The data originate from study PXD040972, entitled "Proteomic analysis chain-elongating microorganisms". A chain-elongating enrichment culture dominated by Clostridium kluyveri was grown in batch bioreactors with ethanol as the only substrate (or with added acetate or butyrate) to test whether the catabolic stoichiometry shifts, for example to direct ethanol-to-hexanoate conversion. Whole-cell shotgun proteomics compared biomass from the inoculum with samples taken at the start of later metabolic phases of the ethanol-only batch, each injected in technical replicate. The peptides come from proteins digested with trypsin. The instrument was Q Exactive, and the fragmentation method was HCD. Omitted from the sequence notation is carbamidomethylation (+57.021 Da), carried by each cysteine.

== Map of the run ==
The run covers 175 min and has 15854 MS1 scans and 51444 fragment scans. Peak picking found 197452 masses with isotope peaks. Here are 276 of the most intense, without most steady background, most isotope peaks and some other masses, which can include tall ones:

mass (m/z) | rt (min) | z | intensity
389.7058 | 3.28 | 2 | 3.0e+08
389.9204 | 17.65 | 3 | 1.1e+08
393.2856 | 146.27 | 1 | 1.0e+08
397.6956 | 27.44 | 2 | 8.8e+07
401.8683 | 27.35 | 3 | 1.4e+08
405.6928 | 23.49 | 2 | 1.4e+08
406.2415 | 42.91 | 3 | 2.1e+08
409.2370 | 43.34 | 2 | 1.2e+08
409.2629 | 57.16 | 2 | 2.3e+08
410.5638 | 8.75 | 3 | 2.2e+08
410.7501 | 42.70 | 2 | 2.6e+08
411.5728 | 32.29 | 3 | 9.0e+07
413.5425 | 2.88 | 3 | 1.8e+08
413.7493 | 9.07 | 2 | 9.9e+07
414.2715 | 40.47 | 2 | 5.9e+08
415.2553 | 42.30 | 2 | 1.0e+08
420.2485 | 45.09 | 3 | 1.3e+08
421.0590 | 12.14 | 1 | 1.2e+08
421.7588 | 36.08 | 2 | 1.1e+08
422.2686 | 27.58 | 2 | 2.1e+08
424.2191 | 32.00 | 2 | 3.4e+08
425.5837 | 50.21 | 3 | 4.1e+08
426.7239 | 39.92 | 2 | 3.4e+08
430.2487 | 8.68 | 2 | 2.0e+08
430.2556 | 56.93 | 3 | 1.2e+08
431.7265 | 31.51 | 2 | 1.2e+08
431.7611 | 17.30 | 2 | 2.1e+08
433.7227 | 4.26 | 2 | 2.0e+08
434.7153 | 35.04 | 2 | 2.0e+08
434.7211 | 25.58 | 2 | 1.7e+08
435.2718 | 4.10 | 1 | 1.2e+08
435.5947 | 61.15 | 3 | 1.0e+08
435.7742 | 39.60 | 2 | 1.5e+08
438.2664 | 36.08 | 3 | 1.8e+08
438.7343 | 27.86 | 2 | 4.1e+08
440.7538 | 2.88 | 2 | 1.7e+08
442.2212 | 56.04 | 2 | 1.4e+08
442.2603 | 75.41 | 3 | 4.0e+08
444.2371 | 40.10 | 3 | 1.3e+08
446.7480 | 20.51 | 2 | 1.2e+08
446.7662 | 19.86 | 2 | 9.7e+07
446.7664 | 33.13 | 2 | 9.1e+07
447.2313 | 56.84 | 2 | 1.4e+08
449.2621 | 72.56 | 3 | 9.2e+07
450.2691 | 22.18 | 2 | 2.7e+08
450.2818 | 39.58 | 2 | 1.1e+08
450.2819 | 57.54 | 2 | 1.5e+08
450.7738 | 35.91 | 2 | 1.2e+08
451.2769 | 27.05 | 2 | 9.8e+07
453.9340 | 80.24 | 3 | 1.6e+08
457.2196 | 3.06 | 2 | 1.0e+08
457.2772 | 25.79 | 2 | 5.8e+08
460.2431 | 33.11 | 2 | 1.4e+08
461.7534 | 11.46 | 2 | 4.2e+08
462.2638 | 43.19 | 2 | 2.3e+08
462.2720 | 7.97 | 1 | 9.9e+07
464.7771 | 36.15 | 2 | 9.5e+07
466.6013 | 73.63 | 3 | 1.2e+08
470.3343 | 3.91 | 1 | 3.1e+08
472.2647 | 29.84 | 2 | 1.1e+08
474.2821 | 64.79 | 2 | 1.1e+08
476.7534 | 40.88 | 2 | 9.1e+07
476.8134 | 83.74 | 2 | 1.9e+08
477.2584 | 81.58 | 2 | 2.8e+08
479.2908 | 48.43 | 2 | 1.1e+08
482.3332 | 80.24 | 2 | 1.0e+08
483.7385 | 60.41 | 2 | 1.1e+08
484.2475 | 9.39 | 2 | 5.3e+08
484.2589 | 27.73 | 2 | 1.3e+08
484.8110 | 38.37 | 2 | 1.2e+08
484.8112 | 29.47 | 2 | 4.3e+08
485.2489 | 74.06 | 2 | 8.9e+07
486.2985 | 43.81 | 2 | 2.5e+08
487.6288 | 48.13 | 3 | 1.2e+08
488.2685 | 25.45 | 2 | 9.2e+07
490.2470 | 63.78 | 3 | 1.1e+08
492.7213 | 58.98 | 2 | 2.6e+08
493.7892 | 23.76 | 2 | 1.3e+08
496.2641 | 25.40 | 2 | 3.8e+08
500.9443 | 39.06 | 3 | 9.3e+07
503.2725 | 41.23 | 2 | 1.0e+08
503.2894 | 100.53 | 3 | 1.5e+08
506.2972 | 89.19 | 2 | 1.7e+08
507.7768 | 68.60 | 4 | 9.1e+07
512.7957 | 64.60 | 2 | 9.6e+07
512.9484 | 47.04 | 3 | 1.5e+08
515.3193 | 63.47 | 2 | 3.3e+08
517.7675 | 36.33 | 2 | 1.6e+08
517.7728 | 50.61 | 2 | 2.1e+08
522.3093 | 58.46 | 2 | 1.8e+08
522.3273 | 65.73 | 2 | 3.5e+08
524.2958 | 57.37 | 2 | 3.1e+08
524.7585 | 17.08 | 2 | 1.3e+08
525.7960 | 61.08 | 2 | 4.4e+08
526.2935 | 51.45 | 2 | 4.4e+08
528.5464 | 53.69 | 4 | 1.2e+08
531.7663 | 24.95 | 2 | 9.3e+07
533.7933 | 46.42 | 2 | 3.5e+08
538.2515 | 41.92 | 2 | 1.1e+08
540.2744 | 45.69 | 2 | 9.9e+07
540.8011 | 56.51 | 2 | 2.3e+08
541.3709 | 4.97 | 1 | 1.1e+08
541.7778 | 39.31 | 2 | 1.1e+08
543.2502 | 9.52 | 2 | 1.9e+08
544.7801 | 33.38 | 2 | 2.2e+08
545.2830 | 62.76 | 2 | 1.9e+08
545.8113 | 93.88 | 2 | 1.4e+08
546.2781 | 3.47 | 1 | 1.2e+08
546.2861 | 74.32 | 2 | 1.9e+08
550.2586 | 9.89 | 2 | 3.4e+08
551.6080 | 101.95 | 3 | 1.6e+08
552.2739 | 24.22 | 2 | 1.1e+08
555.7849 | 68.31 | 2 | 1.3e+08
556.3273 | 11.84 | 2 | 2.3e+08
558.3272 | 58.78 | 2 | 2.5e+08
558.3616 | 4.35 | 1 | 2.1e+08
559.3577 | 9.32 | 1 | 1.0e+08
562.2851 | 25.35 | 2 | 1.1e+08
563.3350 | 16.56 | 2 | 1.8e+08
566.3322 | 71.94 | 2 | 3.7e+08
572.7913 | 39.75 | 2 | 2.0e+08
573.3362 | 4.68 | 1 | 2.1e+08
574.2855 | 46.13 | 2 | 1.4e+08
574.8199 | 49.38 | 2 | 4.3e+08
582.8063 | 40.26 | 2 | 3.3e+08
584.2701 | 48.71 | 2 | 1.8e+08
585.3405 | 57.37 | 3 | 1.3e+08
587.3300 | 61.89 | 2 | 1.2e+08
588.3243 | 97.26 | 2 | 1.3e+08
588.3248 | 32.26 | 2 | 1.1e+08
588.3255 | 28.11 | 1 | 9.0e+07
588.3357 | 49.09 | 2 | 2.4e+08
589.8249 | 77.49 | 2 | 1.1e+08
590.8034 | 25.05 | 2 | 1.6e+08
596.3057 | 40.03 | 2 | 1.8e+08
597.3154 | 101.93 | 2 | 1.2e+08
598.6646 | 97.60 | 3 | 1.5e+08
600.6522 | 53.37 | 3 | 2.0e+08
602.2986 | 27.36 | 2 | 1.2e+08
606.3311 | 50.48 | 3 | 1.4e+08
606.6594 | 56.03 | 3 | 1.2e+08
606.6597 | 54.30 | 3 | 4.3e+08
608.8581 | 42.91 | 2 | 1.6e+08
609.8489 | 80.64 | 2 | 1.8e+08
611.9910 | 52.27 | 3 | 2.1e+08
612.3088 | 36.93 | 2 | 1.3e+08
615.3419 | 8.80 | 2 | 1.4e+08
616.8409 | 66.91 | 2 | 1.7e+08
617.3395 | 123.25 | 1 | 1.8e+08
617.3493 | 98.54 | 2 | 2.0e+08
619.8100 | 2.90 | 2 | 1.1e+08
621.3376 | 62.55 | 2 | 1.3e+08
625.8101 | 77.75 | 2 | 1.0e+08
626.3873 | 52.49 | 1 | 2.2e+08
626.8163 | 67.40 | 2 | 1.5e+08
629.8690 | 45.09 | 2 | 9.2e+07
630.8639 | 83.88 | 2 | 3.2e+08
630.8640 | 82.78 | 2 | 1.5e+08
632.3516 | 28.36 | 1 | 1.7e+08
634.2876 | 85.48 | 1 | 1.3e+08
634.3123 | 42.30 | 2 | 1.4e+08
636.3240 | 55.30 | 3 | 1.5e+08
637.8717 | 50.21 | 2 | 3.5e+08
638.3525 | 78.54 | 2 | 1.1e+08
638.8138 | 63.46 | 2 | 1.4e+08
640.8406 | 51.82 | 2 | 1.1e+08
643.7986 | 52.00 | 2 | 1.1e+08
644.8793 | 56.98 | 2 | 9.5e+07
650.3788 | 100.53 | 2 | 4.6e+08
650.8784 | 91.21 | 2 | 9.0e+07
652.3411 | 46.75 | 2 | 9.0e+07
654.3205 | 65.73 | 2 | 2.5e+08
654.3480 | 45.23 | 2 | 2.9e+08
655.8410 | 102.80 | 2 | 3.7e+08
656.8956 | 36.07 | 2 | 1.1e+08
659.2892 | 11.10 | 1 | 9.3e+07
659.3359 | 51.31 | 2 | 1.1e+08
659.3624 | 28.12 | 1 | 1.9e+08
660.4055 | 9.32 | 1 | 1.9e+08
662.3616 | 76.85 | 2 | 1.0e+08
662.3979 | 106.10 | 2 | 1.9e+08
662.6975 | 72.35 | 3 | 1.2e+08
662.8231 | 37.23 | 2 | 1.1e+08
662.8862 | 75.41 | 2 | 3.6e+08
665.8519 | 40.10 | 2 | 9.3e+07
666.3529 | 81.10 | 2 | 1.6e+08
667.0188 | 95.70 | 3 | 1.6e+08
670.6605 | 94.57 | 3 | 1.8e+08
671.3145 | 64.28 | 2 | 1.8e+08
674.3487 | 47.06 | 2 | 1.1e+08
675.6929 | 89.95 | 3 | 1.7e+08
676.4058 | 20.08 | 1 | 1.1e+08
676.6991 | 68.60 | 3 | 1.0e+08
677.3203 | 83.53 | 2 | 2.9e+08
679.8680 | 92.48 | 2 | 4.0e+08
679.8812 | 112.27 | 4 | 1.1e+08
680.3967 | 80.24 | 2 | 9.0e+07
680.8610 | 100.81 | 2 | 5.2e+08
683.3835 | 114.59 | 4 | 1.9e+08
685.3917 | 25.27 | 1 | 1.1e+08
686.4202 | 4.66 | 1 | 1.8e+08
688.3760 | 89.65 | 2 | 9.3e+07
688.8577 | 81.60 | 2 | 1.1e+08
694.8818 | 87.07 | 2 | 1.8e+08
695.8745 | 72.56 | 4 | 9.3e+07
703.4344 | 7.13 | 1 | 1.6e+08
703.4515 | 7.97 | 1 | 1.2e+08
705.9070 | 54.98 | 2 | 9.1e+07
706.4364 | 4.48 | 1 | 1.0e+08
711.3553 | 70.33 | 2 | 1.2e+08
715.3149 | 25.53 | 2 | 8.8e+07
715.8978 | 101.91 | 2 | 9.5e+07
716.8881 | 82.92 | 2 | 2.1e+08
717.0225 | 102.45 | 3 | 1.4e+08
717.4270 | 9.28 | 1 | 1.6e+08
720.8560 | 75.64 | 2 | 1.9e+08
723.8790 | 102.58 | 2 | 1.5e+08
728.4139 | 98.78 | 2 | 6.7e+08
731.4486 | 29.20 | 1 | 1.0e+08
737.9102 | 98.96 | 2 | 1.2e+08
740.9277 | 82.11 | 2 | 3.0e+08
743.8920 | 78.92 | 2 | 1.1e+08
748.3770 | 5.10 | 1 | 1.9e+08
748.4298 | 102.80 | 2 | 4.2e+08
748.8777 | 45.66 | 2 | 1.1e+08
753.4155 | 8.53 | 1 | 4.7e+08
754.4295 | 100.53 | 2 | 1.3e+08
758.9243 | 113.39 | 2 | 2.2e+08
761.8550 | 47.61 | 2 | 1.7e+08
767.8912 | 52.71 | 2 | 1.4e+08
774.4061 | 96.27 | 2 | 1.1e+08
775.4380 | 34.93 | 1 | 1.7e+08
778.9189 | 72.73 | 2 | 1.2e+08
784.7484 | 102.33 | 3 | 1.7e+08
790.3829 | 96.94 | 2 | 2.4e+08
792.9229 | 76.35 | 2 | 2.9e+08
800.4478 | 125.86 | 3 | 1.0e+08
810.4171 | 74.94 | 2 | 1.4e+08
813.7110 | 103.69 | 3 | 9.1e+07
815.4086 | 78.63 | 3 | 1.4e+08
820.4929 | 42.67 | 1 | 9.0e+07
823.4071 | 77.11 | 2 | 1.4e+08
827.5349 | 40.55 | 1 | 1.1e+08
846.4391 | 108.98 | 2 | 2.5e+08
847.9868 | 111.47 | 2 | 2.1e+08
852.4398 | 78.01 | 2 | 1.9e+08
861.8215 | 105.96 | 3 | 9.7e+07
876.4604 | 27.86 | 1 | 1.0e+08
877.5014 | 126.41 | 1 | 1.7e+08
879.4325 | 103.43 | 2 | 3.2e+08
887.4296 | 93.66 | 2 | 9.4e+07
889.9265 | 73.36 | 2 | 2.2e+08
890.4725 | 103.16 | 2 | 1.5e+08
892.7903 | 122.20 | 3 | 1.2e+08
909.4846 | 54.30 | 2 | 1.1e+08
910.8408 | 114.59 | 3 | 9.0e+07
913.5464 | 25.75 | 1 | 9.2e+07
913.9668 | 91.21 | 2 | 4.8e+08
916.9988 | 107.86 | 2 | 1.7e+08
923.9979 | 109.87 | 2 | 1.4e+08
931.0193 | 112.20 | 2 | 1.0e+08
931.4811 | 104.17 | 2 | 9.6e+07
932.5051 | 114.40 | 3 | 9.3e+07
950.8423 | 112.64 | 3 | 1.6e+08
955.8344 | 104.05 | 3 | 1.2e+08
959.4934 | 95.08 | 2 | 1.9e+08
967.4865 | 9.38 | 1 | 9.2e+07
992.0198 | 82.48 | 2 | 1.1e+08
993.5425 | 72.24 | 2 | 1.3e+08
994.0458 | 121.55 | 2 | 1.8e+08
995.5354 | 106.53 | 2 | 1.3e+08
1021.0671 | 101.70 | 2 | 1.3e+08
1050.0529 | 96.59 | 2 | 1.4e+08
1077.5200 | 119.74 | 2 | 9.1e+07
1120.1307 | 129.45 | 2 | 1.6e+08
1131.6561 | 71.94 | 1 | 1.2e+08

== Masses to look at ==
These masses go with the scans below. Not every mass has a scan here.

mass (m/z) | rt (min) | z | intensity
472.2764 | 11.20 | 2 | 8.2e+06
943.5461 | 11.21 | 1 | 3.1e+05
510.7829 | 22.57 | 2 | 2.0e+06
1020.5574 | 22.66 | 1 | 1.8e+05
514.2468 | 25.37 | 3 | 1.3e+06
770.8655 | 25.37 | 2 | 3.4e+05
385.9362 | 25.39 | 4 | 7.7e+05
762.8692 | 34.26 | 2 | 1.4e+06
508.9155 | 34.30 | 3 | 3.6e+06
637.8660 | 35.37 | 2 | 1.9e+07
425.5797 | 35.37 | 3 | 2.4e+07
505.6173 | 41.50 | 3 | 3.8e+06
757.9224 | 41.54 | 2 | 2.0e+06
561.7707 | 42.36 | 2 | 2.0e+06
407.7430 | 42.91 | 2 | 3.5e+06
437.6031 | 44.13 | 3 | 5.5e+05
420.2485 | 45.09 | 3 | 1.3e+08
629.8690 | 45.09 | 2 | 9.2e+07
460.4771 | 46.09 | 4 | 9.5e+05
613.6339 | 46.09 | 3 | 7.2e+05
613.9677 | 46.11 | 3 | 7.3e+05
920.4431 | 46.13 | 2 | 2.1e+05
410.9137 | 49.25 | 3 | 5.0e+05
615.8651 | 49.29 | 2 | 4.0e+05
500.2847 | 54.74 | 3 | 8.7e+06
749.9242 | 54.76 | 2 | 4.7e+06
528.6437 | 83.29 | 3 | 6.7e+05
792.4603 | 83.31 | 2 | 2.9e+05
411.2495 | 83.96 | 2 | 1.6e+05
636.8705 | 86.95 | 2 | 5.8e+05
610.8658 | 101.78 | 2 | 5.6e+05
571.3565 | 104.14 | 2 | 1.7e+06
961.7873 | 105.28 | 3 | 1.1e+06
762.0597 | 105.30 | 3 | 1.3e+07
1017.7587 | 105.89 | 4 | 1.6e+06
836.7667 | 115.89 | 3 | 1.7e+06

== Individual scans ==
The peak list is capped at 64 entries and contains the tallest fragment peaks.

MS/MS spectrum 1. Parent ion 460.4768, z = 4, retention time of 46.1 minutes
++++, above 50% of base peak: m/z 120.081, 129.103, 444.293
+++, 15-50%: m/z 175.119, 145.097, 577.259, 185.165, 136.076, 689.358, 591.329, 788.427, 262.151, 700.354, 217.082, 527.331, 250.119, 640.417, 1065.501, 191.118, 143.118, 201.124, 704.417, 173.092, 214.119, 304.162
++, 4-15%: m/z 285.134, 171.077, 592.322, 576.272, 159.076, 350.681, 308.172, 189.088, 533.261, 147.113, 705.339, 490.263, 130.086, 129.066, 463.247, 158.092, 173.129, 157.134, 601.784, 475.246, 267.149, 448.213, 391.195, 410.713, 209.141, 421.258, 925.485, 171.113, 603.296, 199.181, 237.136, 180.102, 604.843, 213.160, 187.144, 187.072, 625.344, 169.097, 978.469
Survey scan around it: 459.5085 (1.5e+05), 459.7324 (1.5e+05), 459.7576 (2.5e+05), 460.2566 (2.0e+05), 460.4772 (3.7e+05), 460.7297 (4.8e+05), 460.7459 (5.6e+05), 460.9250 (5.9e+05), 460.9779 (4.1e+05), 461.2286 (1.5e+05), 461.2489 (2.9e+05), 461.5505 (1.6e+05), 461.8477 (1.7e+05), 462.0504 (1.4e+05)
Possible sequences:
1) LVNYFHSAAMKGEESR (high)
Peak labels: 120.08: F immonium, 136.08: Y immonium, 158.09: y1-NH3, 175.12: y1, 185.17: a2, 213.16: b2, 262.15: y2, 391.20: y3, 490.26: b4, 577.26: y5, 601.78: y11++, 978.47: y9, 1065.50: y10

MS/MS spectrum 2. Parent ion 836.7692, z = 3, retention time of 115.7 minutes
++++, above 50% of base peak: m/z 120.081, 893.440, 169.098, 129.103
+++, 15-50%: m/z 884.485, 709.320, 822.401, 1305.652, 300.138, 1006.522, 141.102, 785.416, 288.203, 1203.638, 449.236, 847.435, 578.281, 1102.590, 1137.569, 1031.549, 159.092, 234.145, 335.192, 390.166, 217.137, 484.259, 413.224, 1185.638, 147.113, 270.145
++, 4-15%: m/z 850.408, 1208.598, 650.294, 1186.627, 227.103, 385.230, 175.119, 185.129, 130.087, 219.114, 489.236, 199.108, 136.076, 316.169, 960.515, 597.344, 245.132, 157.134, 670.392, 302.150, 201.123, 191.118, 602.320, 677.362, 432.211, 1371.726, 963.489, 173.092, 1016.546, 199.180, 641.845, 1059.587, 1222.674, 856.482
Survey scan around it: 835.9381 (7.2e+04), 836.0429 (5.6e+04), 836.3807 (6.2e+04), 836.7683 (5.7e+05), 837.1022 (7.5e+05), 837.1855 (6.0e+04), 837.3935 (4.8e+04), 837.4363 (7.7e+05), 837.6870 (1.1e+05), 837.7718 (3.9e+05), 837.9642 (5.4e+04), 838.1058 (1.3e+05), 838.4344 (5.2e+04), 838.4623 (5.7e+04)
Possible sequences:
1) KLGSGNLDVFATPAMIALMENTSK (high)
Peak labels: 120.08: F immonium, 129.10: y1-H2O, 130.09: y1-NH3, 141.10: b3-H2O++, 147.11: y1, 157.13: internal IA-CO, 159.09: y3-H2O++, 169.10: internal PA, 173.09: internal AT, 185.13: internal IA, 191.12: internal FA-CO, 199.11: internal TP, 217.14: internal MI-CO, 219.11: internal FA, 234.15: y2, 245.13: internal MI, 270.15: internal ATP, 300.14: internal PAM, 316.17: internal AMI, 335.19: y3, 413.22: internal PAMI, 432.21: y4-NH3, 449.24: y4, 484.26: internal PAMIA, 578.28: y5, 597.34: internal PAMIAL, 602.32: b12++, 641.85: b13-H2O++, 670.39: b7, 677.36: b14-H2O++, 709.32: y6, 785.42: b8, 822.40: y7, 884.49: b9, 893.44: y8, 1006.52: y9, 1031.55: b10, 1102.59: b11, 1137.57: y10, 1185.64: b12-H2O, 1203.64: b12, 1208.60: y11, 1305.65: y12, 1371.73: b14

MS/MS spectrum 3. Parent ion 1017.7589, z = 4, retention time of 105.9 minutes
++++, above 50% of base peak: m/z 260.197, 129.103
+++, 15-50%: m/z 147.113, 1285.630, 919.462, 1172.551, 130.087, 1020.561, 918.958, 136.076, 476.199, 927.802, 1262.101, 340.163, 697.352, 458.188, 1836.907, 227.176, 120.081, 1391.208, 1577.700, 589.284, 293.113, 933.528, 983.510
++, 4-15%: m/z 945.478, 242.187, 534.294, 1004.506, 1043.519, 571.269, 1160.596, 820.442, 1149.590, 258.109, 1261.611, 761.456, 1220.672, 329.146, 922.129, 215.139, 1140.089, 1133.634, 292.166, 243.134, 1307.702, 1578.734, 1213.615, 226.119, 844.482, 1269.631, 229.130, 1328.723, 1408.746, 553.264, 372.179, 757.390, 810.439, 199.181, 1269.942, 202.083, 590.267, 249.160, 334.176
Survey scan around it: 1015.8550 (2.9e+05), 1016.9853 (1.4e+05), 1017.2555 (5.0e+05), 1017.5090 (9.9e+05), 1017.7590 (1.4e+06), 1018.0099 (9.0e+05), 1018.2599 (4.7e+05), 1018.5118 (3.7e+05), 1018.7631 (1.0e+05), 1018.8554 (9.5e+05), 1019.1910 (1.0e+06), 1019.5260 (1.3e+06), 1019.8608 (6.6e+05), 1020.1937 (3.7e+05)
Possible sequences:
1) SSTAEIYKYEIPGGQYSNLKPQVESFGLGDRFEDIK as its M+2 isotope (fairly high)
Peak labels: 120.08: F immonium, 129.10: y1-H2O, 130.09: y1-NH3, 136.08: Y immonium, 147.11: y1, 202.08: internal SN, 215.14: internal EI-CO, 226.12: internal PQ, 242.19: y2-H2O, 243.13: internal EI, 258.11: b3-H2O, 260.20: y2, 292.17: internal YK, 293.11: internal YE, 329.15: b4-H2O, 340.16: internal PGGQ, 458.19: b5-H2O, 476.20: b5, 534.29: internal EIYK, 571.27: b6-H2O, 589.28: b6, 918.96: y16++, 919.46: y16++ 13C, 927.80: y25+++, 1043.52: b9, 1140.09: y20++, 1149.59: y10, 1172.55: b10, 1285.63: b11, 1391.21: y25++, 1836.91: y16

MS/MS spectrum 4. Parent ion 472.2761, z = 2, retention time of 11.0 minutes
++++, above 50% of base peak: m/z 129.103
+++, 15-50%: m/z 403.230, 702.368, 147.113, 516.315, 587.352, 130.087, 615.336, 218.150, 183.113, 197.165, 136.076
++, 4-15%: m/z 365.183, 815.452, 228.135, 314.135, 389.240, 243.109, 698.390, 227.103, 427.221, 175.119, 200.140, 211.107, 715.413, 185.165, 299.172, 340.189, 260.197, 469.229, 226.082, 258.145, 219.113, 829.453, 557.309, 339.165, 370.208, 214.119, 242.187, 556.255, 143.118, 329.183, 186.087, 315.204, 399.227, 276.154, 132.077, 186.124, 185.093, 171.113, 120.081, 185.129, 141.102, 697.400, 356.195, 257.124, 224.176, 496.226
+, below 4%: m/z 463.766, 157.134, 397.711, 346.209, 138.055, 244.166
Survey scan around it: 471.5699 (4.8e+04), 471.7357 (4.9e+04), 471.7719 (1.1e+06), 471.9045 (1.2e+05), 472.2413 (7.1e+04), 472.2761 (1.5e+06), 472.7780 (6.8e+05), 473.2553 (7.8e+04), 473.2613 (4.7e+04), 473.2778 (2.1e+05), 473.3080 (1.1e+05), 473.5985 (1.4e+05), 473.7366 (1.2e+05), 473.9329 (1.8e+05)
Possible sequences:
1) KISPELEK (high)
Peak labels: 129.10: y1-H2O, 130.09: y1-NH3, 147.11: y1, 224.18: b2-H2O, 242.19: b2, 258.15: y2-H2O, 276.15: y2, 314.14: internal SPE, 340.19: internal PEL, 389.24: y3, 399.23: b7++, 427.22: internal ISPE, 463.77: parent-NH3++, 469.23: internal PELE, 615.34: y5, 702.37: y6, 815.45: y7

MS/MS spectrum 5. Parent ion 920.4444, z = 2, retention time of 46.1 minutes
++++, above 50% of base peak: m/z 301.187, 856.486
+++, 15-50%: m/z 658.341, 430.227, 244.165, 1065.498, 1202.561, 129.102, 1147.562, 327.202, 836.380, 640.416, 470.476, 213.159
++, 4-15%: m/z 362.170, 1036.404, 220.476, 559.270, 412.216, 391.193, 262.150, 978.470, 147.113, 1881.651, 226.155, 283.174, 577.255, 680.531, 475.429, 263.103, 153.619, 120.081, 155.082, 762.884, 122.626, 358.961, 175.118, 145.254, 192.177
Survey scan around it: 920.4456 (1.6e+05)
Possible sequences:
1) LVNYFHSAAMKGEESR as its M+1 isotope (high)
Peak labels: 120.08: F immonium, 175.12: y1, 213.16: b2, 262.15: y2, 327.20: b3, 391.19: y3, 577.26: y5, 978.47: y9, 1065.50: y10, 1202.56: y11

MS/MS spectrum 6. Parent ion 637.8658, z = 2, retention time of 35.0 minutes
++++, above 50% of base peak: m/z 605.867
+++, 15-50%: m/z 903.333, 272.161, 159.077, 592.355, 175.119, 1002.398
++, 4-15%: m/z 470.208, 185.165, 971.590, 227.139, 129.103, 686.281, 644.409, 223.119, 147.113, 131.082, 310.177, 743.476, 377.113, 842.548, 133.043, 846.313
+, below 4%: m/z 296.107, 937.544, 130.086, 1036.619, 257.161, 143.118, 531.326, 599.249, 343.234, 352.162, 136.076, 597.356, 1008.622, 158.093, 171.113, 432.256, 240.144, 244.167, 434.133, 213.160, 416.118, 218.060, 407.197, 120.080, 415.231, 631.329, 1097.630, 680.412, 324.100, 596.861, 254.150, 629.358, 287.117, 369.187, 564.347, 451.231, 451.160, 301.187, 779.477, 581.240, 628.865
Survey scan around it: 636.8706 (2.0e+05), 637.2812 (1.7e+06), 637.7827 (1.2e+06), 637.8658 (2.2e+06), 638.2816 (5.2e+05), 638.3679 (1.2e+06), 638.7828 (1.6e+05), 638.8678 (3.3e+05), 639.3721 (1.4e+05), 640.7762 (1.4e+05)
Possible sequences:
1) M[+15.9949]REVVIVSAVR (fairly high)
Peak labels: 158.09: y1-NH3, 175.12: y1, 240.14: b2-CH4SO, 257.16: y2-NH3, 287.12: b2-NH3, 369.19: b3-CH4SO, 415.23: y4-NH3, 432.26: y4, 531.33: y5, 564.35: y10++, 605.87: parent-CH4SO++, 628.87: parent-H2O++, 629.36: parent-NH3++, 631.33: b5, 644.41: y6, 680.41: b6-CH4SO, 743.48: y7, 779.48: b7-CH4SO, 842.55: y8, 937.54: b9-CH4SO, 971.59: y9, 1036.62: b10-CH4SO

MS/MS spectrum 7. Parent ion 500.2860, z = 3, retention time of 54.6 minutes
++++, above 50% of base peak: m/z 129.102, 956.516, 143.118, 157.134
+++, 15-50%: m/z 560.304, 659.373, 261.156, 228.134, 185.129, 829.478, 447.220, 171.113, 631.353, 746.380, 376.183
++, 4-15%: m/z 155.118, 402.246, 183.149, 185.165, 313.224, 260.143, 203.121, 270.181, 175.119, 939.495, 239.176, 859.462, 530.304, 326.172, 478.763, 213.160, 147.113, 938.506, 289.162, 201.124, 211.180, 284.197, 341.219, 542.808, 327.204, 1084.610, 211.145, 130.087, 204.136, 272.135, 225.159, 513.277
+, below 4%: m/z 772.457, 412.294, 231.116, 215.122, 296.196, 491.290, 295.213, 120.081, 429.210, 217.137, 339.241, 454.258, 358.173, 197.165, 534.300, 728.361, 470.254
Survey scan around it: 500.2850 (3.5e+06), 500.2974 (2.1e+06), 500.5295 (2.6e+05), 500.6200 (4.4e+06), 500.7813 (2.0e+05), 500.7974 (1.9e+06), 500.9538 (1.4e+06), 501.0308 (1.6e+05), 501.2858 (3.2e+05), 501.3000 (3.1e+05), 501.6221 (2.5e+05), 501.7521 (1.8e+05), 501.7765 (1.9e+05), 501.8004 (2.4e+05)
Possible sequences:
1) ALVMKPIDTQLNR (high)
Peak labels: 157.13: a2, 175.12: y1, 185.13: b2, 272.14: y2-NH3, 284.20: b3, 289.16: y2, 326.17: internal PID, 339.24: internal KPI, 402.25: y3, 478.76: y8++, 513.28: y4-NH3, 530.30: y4, 534.30: y9-NH3++, 542.81: y9++, 631.35: y5, 746.38: y6, 859.46: y7, 938.51: y8-H2O, 939.50: y8-NH3, 956.52: y8, 1084.61: y9

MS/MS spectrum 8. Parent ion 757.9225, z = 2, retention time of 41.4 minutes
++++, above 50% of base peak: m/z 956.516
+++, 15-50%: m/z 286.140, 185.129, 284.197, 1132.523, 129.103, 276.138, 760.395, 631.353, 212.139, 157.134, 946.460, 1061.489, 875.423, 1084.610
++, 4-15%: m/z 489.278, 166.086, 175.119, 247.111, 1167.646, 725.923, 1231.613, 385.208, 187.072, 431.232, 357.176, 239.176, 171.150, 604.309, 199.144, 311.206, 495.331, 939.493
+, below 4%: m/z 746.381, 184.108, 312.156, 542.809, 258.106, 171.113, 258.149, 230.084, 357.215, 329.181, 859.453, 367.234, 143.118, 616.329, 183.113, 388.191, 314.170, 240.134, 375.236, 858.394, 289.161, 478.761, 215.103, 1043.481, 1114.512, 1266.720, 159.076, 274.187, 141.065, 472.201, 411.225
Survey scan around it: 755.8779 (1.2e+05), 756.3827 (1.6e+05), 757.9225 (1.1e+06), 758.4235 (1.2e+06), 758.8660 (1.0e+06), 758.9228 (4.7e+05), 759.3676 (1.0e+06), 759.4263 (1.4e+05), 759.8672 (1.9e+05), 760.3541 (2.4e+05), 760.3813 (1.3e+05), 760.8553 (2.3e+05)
Relative to scan 7, the neutral mass is about 15.99 Da heavier. Recurring here: scan 7's y1, y2, y5, y6, y8, y8++, y9 and y9++.
Possible sequences:
1) ALVM[+15.9949]KPIDTQLNR (high)
Peak labels: 157.13: a2, 175.12: y1, 185.13: b2, 284.20: b3, 289.16: y2, 367.23: b4-CH4SO, 431.23: b4, 478.76: y8++, 495.33: b5-CH4SO, 542.81: y9++, 616.33: y10++, 631.35: y5, 725.92: parent-CH4SO++, 746.38: y6, 939.49: y8-NH3, 956.52: y8, 1084.61: y9, 1167.65: y10-CH4SO, 1266.72: y11-CH4SO

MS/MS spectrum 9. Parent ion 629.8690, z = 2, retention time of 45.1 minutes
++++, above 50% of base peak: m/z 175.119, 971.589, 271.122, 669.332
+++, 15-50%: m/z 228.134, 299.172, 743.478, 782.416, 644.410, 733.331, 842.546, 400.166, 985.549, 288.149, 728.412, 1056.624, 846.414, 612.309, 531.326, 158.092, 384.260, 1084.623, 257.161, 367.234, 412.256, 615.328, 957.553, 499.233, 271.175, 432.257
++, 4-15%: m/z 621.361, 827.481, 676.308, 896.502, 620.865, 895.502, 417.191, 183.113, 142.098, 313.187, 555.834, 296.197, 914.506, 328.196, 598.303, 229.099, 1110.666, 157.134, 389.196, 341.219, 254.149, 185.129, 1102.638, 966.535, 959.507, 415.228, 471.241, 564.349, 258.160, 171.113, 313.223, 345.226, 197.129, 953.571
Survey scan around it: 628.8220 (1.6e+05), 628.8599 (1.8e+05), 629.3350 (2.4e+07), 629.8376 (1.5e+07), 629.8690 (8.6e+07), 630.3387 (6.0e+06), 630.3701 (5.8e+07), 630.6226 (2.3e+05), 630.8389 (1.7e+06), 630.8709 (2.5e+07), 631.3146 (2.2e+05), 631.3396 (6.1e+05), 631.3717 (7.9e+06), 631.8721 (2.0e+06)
Compared with scan 6, the neutral mass is about 15.99 Da lighter. Recurring here: that scan's y1, y4, y5, y6, y7, y8, y9 and y10++. Shifted by that mass: scan 6's b5 to 615.33.
Possible sequences:
1) MREVVIVSAVR (high)
Peak labels: 158.09: y1-NH3, 171.11: internal AV, 175.12: y1, 257.16: y2-NH3, 271.12: b2-NH3, 288.15: b2, 328.20: y3-NH3, 345.23: y3, 389.20: a3, 400.17: b3-NH3, 415.23: y4-NH3, 417.19: b3, 432.26: y4, 499.23: b4-NH3, 531.33: y5, 555.83: y10-NH3++, 564.35: y10++, 598.30: b5-NH3, 615.33: b5, 620.87: parent-H2O++, 621.36: parent-NH3++, 644.41: y6, 728.41: b6, 743.48: y7, 827.48: b7, 842.55: y8, 896.50: b8-H2O, 914.51: b8, 953.57: y9-H2O, 957.55: a9, 971.59: y9, 985.55: b9, 1056.62: a10, 1084.62: b10, 1110.67: y10-NH3

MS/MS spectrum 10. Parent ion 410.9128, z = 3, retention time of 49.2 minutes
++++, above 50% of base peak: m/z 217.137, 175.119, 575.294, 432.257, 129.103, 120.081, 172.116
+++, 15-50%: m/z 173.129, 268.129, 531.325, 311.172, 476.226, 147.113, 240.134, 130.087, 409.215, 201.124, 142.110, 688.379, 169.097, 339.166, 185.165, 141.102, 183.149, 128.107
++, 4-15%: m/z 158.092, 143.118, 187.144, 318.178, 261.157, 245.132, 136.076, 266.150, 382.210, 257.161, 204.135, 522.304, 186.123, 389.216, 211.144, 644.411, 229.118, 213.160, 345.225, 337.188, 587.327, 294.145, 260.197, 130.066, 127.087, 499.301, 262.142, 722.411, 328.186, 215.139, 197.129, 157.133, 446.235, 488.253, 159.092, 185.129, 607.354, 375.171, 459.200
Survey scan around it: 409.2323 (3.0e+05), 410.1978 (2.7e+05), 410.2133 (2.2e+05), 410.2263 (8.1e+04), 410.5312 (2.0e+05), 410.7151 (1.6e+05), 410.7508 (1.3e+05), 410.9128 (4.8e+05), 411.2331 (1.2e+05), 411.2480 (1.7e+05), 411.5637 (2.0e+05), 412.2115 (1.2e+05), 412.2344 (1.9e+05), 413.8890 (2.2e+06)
Possible sequences:
1) MKEVVIVSAVR (high)
Peak labels: 158.09: y1-NH3, 175.12: y1, 257.16: y2-NH3, 345.23: y3, 432.26: y4, 488.25: b4, 531.33: y5, 587.33: b5, 644.41: y6

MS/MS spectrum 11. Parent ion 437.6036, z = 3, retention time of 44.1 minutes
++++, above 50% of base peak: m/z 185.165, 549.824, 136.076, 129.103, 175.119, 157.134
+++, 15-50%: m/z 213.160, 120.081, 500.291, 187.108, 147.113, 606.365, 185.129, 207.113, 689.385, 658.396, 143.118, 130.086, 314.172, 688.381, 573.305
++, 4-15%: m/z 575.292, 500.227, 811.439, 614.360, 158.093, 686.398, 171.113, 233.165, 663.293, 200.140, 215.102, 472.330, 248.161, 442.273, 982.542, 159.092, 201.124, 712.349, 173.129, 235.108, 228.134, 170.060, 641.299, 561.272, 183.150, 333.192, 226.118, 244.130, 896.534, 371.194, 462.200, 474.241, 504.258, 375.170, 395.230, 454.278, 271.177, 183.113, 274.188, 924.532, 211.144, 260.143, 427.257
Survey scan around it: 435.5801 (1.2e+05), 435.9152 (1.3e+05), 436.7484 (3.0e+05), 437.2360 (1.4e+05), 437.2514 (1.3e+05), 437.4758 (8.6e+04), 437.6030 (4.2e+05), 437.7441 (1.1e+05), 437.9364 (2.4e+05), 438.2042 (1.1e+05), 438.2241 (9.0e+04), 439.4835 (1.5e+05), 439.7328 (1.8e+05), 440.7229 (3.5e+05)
Possible sequences:
1) VLVANRGEIAIR (fairly high)
Peak labels: 158.09: y1-NH3, 175.12: y1, 185.17: a2, 213.16: b2, 271.18: y2-NH3, 314.17: internal EIA, 371.19: internal GEIA, 427.26: internal EIAI, 472.33: y4, 500.29: y9++, 549.82: y10++, 606.37: y11++, 658.40: y6, 982.54: y9-NH3

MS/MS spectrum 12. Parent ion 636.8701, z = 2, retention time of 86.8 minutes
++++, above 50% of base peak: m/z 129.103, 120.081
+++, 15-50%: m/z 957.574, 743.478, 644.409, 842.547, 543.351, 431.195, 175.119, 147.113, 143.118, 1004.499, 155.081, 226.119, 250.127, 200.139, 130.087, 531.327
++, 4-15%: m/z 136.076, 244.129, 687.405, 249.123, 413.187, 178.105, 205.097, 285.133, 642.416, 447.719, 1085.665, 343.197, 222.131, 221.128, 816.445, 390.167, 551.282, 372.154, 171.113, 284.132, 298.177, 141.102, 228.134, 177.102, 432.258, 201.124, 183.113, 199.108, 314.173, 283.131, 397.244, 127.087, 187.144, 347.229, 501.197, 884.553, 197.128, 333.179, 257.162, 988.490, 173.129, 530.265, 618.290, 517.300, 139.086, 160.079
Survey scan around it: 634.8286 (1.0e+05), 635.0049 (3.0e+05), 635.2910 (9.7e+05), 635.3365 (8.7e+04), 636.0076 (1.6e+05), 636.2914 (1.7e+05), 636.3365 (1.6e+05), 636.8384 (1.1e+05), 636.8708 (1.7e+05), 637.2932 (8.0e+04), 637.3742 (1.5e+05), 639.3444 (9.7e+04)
Compared with scan 10, this peptide measures about 42.01 Da heavier. Shared peaks include scan 10's y1, y4, y5 and y6. Shifted by that mass: scan 10's b4 to 530.27.
Possible sequences:
1) [+42.0106]-MKEVVIVSAVR (fairly high)
Peak labels: 175.12: y1, 257.16: y2-NH3, 413.19: b3-H2O, 431.20: b3, 432.26: y4, 530.27: b4, 531.33: y5, 644.41: y6, 743.48: y7, 842.55: y8

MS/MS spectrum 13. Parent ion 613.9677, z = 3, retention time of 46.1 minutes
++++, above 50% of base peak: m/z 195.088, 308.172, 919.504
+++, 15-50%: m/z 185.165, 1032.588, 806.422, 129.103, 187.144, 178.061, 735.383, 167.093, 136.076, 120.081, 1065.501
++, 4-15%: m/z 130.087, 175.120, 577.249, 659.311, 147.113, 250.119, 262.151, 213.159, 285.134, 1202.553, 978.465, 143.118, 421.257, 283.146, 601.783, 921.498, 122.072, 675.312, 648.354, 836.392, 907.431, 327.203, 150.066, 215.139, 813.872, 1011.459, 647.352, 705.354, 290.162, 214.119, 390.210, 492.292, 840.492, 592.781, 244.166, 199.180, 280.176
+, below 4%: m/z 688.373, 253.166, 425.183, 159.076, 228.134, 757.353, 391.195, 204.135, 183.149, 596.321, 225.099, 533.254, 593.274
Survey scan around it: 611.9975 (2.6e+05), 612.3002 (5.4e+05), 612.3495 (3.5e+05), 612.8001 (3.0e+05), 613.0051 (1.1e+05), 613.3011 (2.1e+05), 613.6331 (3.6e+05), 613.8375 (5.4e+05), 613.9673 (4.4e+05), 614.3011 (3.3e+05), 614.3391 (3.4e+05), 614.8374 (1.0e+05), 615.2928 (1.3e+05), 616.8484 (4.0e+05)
Possible sequences:
1) LVNYFHSAAMKGEESR as its M+1 isotope (high)
Peak labels: 120.08: F immonium, 136.08: Y immonium, 175.12: y1, 185.17: a2, 213.16: b2, 262.15: y2, 327.20: b3, 391.20: y3, 425.18: internal NYF, 533.25: y10++, 592.78: y11-H2O++, 593.27: y11-NH3++, 601.78: y11++, 675.31: y12++, 705.35: y6, 813.87: y14++, 836.39: y7, 907.43: y8, 978.47: y9, 1065.50: y10, 1202.55: y11

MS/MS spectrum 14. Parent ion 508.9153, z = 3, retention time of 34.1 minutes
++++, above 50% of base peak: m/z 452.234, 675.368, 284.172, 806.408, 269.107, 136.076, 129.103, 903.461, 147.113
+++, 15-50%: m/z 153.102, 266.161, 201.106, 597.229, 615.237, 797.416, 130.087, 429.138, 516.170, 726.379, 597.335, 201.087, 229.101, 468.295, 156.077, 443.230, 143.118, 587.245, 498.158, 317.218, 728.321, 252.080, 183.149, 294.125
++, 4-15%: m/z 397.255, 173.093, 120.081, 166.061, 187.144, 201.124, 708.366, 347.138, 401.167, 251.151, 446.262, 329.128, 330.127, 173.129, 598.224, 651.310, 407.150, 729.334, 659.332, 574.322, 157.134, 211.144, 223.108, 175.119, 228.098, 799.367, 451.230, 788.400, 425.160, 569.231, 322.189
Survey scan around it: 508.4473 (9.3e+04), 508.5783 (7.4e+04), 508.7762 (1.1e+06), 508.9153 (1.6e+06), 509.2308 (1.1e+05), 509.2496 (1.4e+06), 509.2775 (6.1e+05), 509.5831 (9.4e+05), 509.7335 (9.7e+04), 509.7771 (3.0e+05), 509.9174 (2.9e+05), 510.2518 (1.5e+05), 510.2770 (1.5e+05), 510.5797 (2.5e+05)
Possible sequences:
1) MHCSVLAEEAIHK (high)
Peak labels: 129.10: y1-H2O, 130.09: y1-NH3, 147.11: y1, 266.16: y2-H2O, 269.11: b2, 284.17: y2, 322.19: internal AIH, 329.13: internal CSV-H2O, 347.14: internal CSV, 397.26: y3, 401.17: internal AEEA, 429.14: b3, 451.23: internal EAIH, 468.30: y4, 498.16: b4-H2O, 516.17: b4, 587.25: a5, 597.23: b5-H2O, 597.34: y5, 615.24: b5, 708.37: y6-H2O, 726.38: y6, 728.32: b6, 797.42: y7, 799.37: b7
Probable co-eluting peptide: IPMTQEGLK, charge 2, m/z 508.78; its peaks: 211.14: b2, 317.22: y3, 443.23: b4, 446.26: y4, 574.32: y5, 675.37: y6, 806.41: y7, 903.46: y8

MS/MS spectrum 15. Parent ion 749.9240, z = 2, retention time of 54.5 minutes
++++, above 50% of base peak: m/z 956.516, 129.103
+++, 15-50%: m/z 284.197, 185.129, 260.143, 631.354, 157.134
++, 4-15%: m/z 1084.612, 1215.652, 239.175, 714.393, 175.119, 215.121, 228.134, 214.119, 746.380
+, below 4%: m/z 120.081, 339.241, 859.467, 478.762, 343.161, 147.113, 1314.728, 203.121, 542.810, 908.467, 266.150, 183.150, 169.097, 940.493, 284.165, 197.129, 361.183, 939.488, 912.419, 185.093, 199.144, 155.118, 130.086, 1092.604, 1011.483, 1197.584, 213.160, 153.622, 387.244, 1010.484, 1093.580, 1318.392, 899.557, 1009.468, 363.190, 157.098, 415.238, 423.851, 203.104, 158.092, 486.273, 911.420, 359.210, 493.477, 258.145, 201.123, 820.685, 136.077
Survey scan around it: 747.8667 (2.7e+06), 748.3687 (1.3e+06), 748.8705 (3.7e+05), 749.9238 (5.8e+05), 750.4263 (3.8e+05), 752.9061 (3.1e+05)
Same neutral mass as scan 7, at another charge and at about the same time. The peaks in common include that scan's y1, y5, y6, y7, y8, y8++, y9 and y9++.
Possible sequences:
1) ALVMKPIDTQLNR (high)
Peak labels: 157.13: a2, 158.09: y1-NH3, 175.12: y1, 185.13: b2, 213.16: internal LV, 228.13: internal LN, 260.14: internal MK, 284.20: b3, 339.24: internal KPI, 359.21: internal VMK, 387.24: a4, 415.24: b4, 478.76: y8++, 542.81: y9++, 631.35: y5, 746.38: y6, 859.47: y7, 939.49: y8-NH3, 940.49: y8-NH3 13C, 956.52: y8, 1084.61: y9, 1215.65: y10, 1314.73: y11

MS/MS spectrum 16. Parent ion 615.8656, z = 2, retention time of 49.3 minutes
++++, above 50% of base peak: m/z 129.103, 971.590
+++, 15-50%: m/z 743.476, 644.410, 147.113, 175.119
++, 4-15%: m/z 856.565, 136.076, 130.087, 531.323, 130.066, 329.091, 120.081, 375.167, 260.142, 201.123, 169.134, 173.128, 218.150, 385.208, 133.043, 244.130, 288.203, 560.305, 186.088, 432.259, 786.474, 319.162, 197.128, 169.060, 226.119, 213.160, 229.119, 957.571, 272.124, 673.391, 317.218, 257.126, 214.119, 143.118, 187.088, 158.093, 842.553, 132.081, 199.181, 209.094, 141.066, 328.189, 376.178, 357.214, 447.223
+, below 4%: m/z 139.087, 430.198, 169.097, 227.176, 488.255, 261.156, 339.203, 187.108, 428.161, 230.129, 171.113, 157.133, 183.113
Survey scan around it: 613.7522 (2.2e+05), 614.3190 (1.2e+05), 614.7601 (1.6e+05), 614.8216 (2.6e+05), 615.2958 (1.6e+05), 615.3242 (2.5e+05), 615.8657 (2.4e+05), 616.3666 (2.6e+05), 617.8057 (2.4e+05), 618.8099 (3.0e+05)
The same neutral mass as scan 10, in a different charge state and at about the same time. Recurring here: scan 10's b4, y1, y4, y5 and y6.
Possible sequences:
1) MKEVVIVSAVR (high)
Peak labels: 158.09: y1-NH3, 175.12: y1, 260.14: b2, 328.19: internal EVV, 339.20: internal KEV-H2O, 357.21: internal KEV, 432.26: y4, 488.26: b4, 531.32: y5, 644.41: y6, 743.48: y7, 842.55: y8, 971.59: y9

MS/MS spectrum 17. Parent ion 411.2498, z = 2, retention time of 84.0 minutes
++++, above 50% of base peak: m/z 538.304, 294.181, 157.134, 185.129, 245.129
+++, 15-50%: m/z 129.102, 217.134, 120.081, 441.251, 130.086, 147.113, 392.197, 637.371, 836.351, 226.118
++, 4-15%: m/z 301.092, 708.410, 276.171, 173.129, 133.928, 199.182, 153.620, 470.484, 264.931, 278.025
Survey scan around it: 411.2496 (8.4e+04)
Possible sequences:
1) LAVPFFK (high)
Peak labels: 120.08: F immonium, 129.10: y1-H2O, 130.09: y1-NH3, 147.11: y1, 157.13: a2, 185.13: b2, 217.13: internal PF-CO, 245.13: internal PF, 276.17: y2-H2O, 294.18: y2, 392.20: internal PFF, 441.25: y3, 538.30: y4, 637.37: y5, 708.41: y6

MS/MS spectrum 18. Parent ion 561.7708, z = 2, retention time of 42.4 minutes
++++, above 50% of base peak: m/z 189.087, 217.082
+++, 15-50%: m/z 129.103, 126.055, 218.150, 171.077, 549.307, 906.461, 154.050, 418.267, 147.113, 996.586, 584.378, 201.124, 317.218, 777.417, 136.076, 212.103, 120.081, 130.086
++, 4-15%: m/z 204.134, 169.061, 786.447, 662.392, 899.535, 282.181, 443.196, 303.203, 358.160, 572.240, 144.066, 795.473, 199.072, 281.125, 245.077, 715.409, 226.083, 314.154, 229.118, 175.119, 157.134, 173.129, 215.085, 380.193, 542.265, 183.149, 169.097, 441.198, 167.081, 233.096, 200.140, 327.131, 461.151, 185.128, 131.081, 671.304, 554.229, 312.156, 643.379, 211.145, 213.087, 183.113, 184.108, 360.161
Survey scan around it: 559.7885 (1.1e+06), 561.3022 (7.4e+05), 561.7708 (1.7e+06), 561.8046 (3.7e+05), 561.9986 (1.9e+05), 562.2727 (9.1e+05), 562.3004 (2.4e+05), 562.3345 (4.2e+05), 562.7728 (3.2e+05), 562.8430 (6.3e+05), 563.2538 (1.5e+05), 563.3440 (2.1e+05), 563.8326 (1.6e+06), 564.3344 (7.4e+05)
Possible sequences:
1) SEEDIMTVAK (high)
Peak labels: 129.10: y1-H2O, 130.09: y1-NH3, 147.11: y1, 189.09: a2, 199.07: b2-H2O, 200.14: y2-H2O, 201.12: y2-NH3, 215.09: internal MT-H2O, 217.08: b2, 218.15: y2, 229.12: internal DI, 233.10: internal MT, 245.08: internal ED, 317.22: y3, 358.16: internal EDI, 360.16: internal DIM, 418.27: y4, 461.15: b4, 549.31: y5, 662.39: y6, 777.42: y7, 906.46: y8

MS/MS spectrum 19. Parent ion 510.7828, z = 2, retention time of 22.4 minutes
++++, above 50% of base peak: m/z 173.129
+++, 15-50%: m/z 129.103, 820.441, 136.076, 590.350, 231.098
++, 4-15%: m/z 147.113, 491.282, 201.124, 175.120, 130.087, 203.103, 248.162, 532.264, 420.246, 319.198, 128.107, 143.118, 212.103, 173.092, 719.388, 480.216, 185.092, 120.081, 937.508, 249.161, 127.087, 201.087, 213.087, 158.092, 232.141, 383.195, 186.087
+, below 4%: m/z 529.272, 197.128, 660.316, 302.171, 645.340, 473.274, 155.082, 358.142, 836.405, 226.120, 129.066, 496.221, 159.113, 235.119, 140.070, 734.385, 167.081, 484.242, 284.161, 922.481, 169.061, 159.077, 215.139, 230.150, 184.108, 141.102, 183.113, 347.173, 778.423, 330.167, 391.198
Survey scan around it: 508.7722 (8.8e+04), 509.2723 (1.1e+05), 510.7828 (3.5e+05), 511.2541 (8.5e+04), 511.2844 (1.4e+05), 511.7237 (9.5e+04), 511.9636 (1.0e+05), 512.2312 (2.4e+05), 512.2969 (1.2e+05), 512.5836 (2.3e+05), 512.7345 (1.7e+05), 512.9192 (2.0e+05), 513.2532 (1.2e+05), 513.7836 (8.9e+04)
Possible sequences:
1) SITEVATATK (high)
Peak labels: 129.10: y1-H2O, 130.09: y1-NH3, 147.11: y1, 155.08: internal AT-H2O, 173.09: internal AT, 173.13: a2, 183.11: b2-H2O, 197.13: internal IT-H2O, 201.12: b2, 203.10: internal TE-CO, 213.09: internal TE-H2O, 215.14: internal IT, 230.15: y2-H2O, 231.10: internal TE, 248.16: y2, 284.16: b3-H2O, 302.17: b3, 319.20: y3, 330.17: internal TEV, 420.25: y4, 473.27: y5-H2O, 491.28: y5, 590.35: y6, 719.39: y7, 820.44: y8

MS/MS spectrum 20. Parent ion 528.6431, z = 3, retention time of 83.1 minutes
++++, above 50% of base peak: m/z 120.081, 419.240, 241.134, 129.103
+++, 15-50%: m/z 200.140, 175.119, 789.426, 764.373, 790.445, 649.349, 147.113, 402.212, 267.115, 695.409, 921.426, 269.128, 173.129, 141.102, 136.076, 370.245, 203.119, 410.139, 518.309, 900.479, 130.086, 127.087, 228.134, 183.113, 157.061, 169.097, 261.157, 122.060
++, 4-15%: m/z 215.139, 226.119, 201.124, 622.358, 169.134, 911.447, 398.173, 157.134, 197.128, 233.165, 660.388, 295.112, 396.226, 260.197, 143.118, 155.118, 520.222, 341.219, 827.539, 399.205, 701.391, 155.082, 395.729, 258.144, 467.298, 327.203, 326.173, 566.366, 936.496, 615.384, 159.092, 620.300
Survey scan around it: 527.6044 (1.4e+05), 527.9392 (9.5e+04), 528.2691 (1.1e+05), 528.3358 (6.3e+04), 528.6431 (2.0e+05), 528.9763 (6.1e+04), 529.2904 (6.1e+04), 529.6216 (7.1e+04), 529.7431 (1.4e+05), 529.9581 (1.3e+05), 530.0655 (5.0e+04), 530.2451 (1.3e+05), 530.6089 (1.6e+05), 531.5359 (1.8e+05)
Possible sequences:
1) KAGIPVEVPAFTLNK (high)
Peak labels: 120.08: b3-H2O++, 129.10: y1-H2O, 130.09: y1-NH3, 147.11: y1, 183.11: b2-NH3, 200.14: b2, 261.16: y2, 326.17: internal PVE, 370.25: b4, 395.73: y7++, 467.30: b5, 566.37: b6, 622.36: y5, 695.41: b7, 790.45: y7

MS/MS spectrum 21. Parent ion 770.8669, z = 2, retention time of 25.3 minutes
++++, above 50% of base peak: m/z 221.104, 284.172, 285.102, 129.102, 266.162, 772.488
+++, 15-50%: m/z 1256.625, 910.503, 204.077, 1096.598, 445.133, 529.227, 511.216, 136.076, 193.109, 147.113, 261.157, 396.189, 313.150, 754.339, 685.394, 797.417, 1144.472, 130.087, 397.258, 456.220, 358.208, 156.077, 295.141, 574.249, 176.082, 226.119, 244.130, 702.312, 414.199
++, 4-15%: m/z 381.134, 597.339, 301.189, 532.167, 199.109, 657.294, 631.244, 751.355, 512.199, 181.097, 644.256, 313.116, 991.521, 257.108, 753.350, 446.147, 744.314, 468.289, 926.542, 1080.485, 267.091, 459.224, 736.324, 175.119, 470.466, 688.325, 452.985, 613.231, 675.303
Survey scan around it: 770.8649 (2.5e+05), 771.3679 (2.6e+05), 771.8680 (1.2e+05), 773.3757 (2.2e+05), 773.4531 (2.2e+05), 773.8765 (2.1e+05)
Compared with scan 14, this peptide measures about 16.00 Da heavier. The peaks in common include scan 14's y1, y2, y3, y4, y5 and y7. Shifted by that mass: scan 14's b2 to 285.10, b3 to 445.13, b4 to 532.17, b5 to 631.24, b6 to 744.31.
Possible sequences:
1) M[+15.9949]HCSVLAEEAIHK (high)
Peak labels: 129.10: y1-H2O, 130.09: y1-NH3, 147.11: y1, 221.10: b2-CH4SO, 257.11: a2, 266.16: y2-H2O, 267.09: b2-H2O, 284.17: y2, 285.10: b2, 381.13: b3-CH4SO, 397.26: y3, 445.13: b3, 468.29: y4, 532.17: b4, 597.34: y5, 613.23: b5-H2O, 631.24: b5, 744.31: b6, 751.36: b7-CH4SO, 797.42: y7, 910.50: y8, 1080.49: b10-CH4SO, 1096.60: y10, 1144.47: b10, 1256.63: y11

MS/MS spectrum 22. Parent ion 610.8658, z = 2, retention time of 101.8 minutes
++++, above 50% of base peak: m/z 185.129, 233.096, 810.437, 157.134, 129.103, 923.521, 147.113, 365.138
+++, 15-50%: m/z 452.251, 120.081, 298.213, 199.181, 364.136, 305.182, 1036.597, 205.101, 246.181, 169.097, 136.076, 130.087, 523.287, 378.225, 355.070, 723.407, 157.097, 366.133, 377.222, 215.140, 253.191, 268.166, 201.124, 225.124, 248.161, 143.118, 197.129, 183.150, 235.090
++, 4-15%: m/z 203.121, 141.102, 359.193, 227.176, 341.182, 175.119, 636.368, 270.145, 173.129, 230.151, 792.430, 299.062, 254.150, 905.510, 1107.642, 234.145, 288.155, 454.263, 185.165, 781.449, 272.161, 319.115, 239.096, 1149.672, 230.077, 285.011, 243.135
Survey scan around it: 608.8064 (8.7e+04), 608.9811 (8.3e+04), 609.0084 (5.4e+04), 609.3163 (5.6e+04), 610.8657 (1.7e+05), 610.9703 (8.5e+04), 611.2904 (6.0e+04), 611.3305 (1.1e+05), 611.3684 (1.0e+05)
Possible sequences:
1) LAILSSLAFGTK (high)
Peak labels: 120.08: F immonium, 129.10: y1-H2O, 130.09: y1-NH3, 147.11: y1, 157.13: a2, 173.13: internal LS-CO, 185.13: b2, 199.18: internal IL-CO, 201.12: internal LS, 227.18: internal IL, 230.15: y2-H2O, 248.16: y2, 254.15: internal SLA-H2O, 272.16: internal SLA, 288.16: y3-NH3, 298.21: b3, 305.18: y3, 359.19: internal SSLA, 452.25: y4, 523.29: y5, 636.37: y6, 723.41: y7, 792.43: y8-H2O, 810.44: y8, 905.51: y9-H2O, 923.52: y9, 1036.60: y10, 1107.64: y11

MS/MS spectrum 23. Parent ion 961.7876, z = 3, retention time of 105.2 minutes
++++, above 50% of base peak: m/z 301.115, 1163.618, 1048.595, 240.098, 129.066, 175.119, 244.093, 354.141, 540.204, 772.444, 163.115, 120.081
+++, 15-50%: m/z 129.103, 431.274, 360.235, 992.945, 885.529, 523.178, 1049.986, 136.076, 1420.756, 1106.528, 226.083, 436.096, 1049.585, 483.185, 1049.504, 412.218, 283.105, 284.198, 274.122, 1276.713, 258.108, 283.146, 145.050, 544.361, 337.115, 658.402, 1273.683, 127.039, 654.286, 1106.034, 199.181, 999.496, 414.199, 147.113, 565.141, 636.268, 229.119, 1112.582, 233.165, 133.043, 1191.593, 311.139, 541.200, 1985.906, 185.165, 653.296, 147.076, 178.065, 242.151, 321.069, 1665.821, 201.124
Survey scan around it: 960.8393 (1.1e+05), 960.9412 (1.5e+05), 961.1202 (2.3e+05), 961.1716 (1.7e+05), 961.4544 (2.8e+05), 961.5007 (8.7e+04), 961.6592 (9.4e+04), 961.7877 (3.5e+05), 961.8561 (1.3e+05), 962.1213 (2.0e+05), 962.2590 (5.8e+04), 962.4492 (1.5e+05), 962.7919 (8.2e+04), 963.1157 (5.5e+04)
Possible sequences:
1) EQNEGLIICCDEGSIDYLNNLAGKR as its M+2 isotope (high)
Peak labels: 129.07: internal AG, 133.04: C(cam) immonium, 136.08: Y immonium, 175.12: y1, 201.12: internal SI, 226.08: internal NE-H2O, 229.12: internal ID, 240.10: b2-H2O, 242.15: internal LAG, 244.09: internal NE, 258.11: b2, 274.12: internal IC, 283.11: internal NEG-H2O, 284.20: internal GLI, 301.12: internal NEG, 321.07: internal CC, 354.14: b3-H2O, 360.24: y3, 414.20: internal NEGL, 431.27: y4, 436.10: internal CCD, 483.19: b4-H2O, 540.20: b5-H2O, 544.36: y5, 565.14: internal CCDE, 653.30: b6-H2O, 654.29: b6-NH3, 658.40: y6, 772.44: y7, 885.53: y8, 992.95: y17++, 1048.60: y9, 1049.50: y18++, 1106.03: y19++, 1106.53: y19++ 13C, 1163.62: y10, 1276.71: y11, 1420.76: y13

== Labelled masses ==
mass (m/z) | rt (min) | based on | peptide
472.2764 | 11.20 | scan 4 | KISPELEK
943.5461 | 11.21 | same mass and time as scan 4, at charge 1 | KISPELEK
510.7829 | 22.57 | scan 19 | SITEVATATK
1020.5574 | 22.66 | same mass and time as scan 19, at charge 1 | SITEVATATK
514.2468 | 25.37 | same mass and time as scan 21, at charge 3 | M[+15.9949]HCSVLAEEAIHK
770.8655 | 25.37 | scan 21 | M[+15.9949]HCSVLAEEAIHK
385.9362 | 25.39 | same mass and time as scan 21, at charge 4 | M[+15.9949]HCSVLAEEAIHK
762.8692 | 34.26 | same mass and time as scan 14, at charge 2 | MHCSVLAEEAIHK
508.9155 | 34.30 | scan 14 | MHCSVLAEEAIHK
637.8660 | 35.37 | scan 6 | M[+15.9949]REVVIVSAVR
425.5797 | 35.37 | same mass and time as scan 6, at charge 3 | M[+15.9949]REVVIVSAVR
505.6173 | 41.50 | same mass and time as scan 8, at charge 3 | ALVM[+15.9949]KPIDTQLNR
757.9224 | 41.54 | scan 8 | ALVM[+15.9949]KPIDTQLNR
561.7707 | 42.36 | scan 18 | SEEDIMTVAK
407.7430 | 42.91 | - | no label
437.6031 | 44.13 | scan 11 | VLVANRGEIAIR
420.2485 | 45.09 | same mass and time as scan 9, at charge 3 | MREVVIVSAVR
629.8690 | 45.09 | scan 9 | MREVVIVSAVR
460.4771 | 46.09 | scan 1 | LVNYFHSAAMKGEESR
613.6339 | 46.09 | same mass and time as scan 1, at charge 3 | LVNYFHSAAMKGEESR
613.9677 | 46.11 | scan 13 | LVNYFHSAAMKGEESR as its M+1 isotope
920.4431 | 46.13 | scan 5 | LVNYFHSAAMKGEESR as its M+1 isotope
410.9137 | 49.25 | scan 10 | MKEVVIVSAVR
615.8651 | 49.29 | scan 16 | MKEVVIVSAVR
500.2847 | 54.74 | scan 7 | ALVMKPIDTQLNR
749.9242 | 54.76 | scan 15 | ALVMKPIDTQLNR
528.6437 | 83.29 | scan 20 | KAGIPVEVPAFTLNK
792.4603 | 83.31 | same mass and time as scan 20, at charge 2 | KAGIPVEVPAFTLNK
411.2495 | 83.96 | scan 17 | LAVPFFK
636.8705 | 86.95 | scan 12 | [+42.0106]-MKEVVIVSAVR
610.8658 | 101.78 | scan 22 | LAILSSLAFGTK
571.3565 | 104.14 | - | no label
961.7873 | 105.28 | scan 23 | EQNEGLIICCDEGSIDYLNNLAGKR as its M+2 isotope
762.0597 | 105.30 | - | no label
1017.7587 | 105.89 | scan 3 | SSTAEIYKYEIPGGQYSNLKPQVESFGLGDRFEDIK as its M+2 isotope
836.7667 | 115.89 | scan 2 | KLGSGNLDVFATPAMIALMENTSK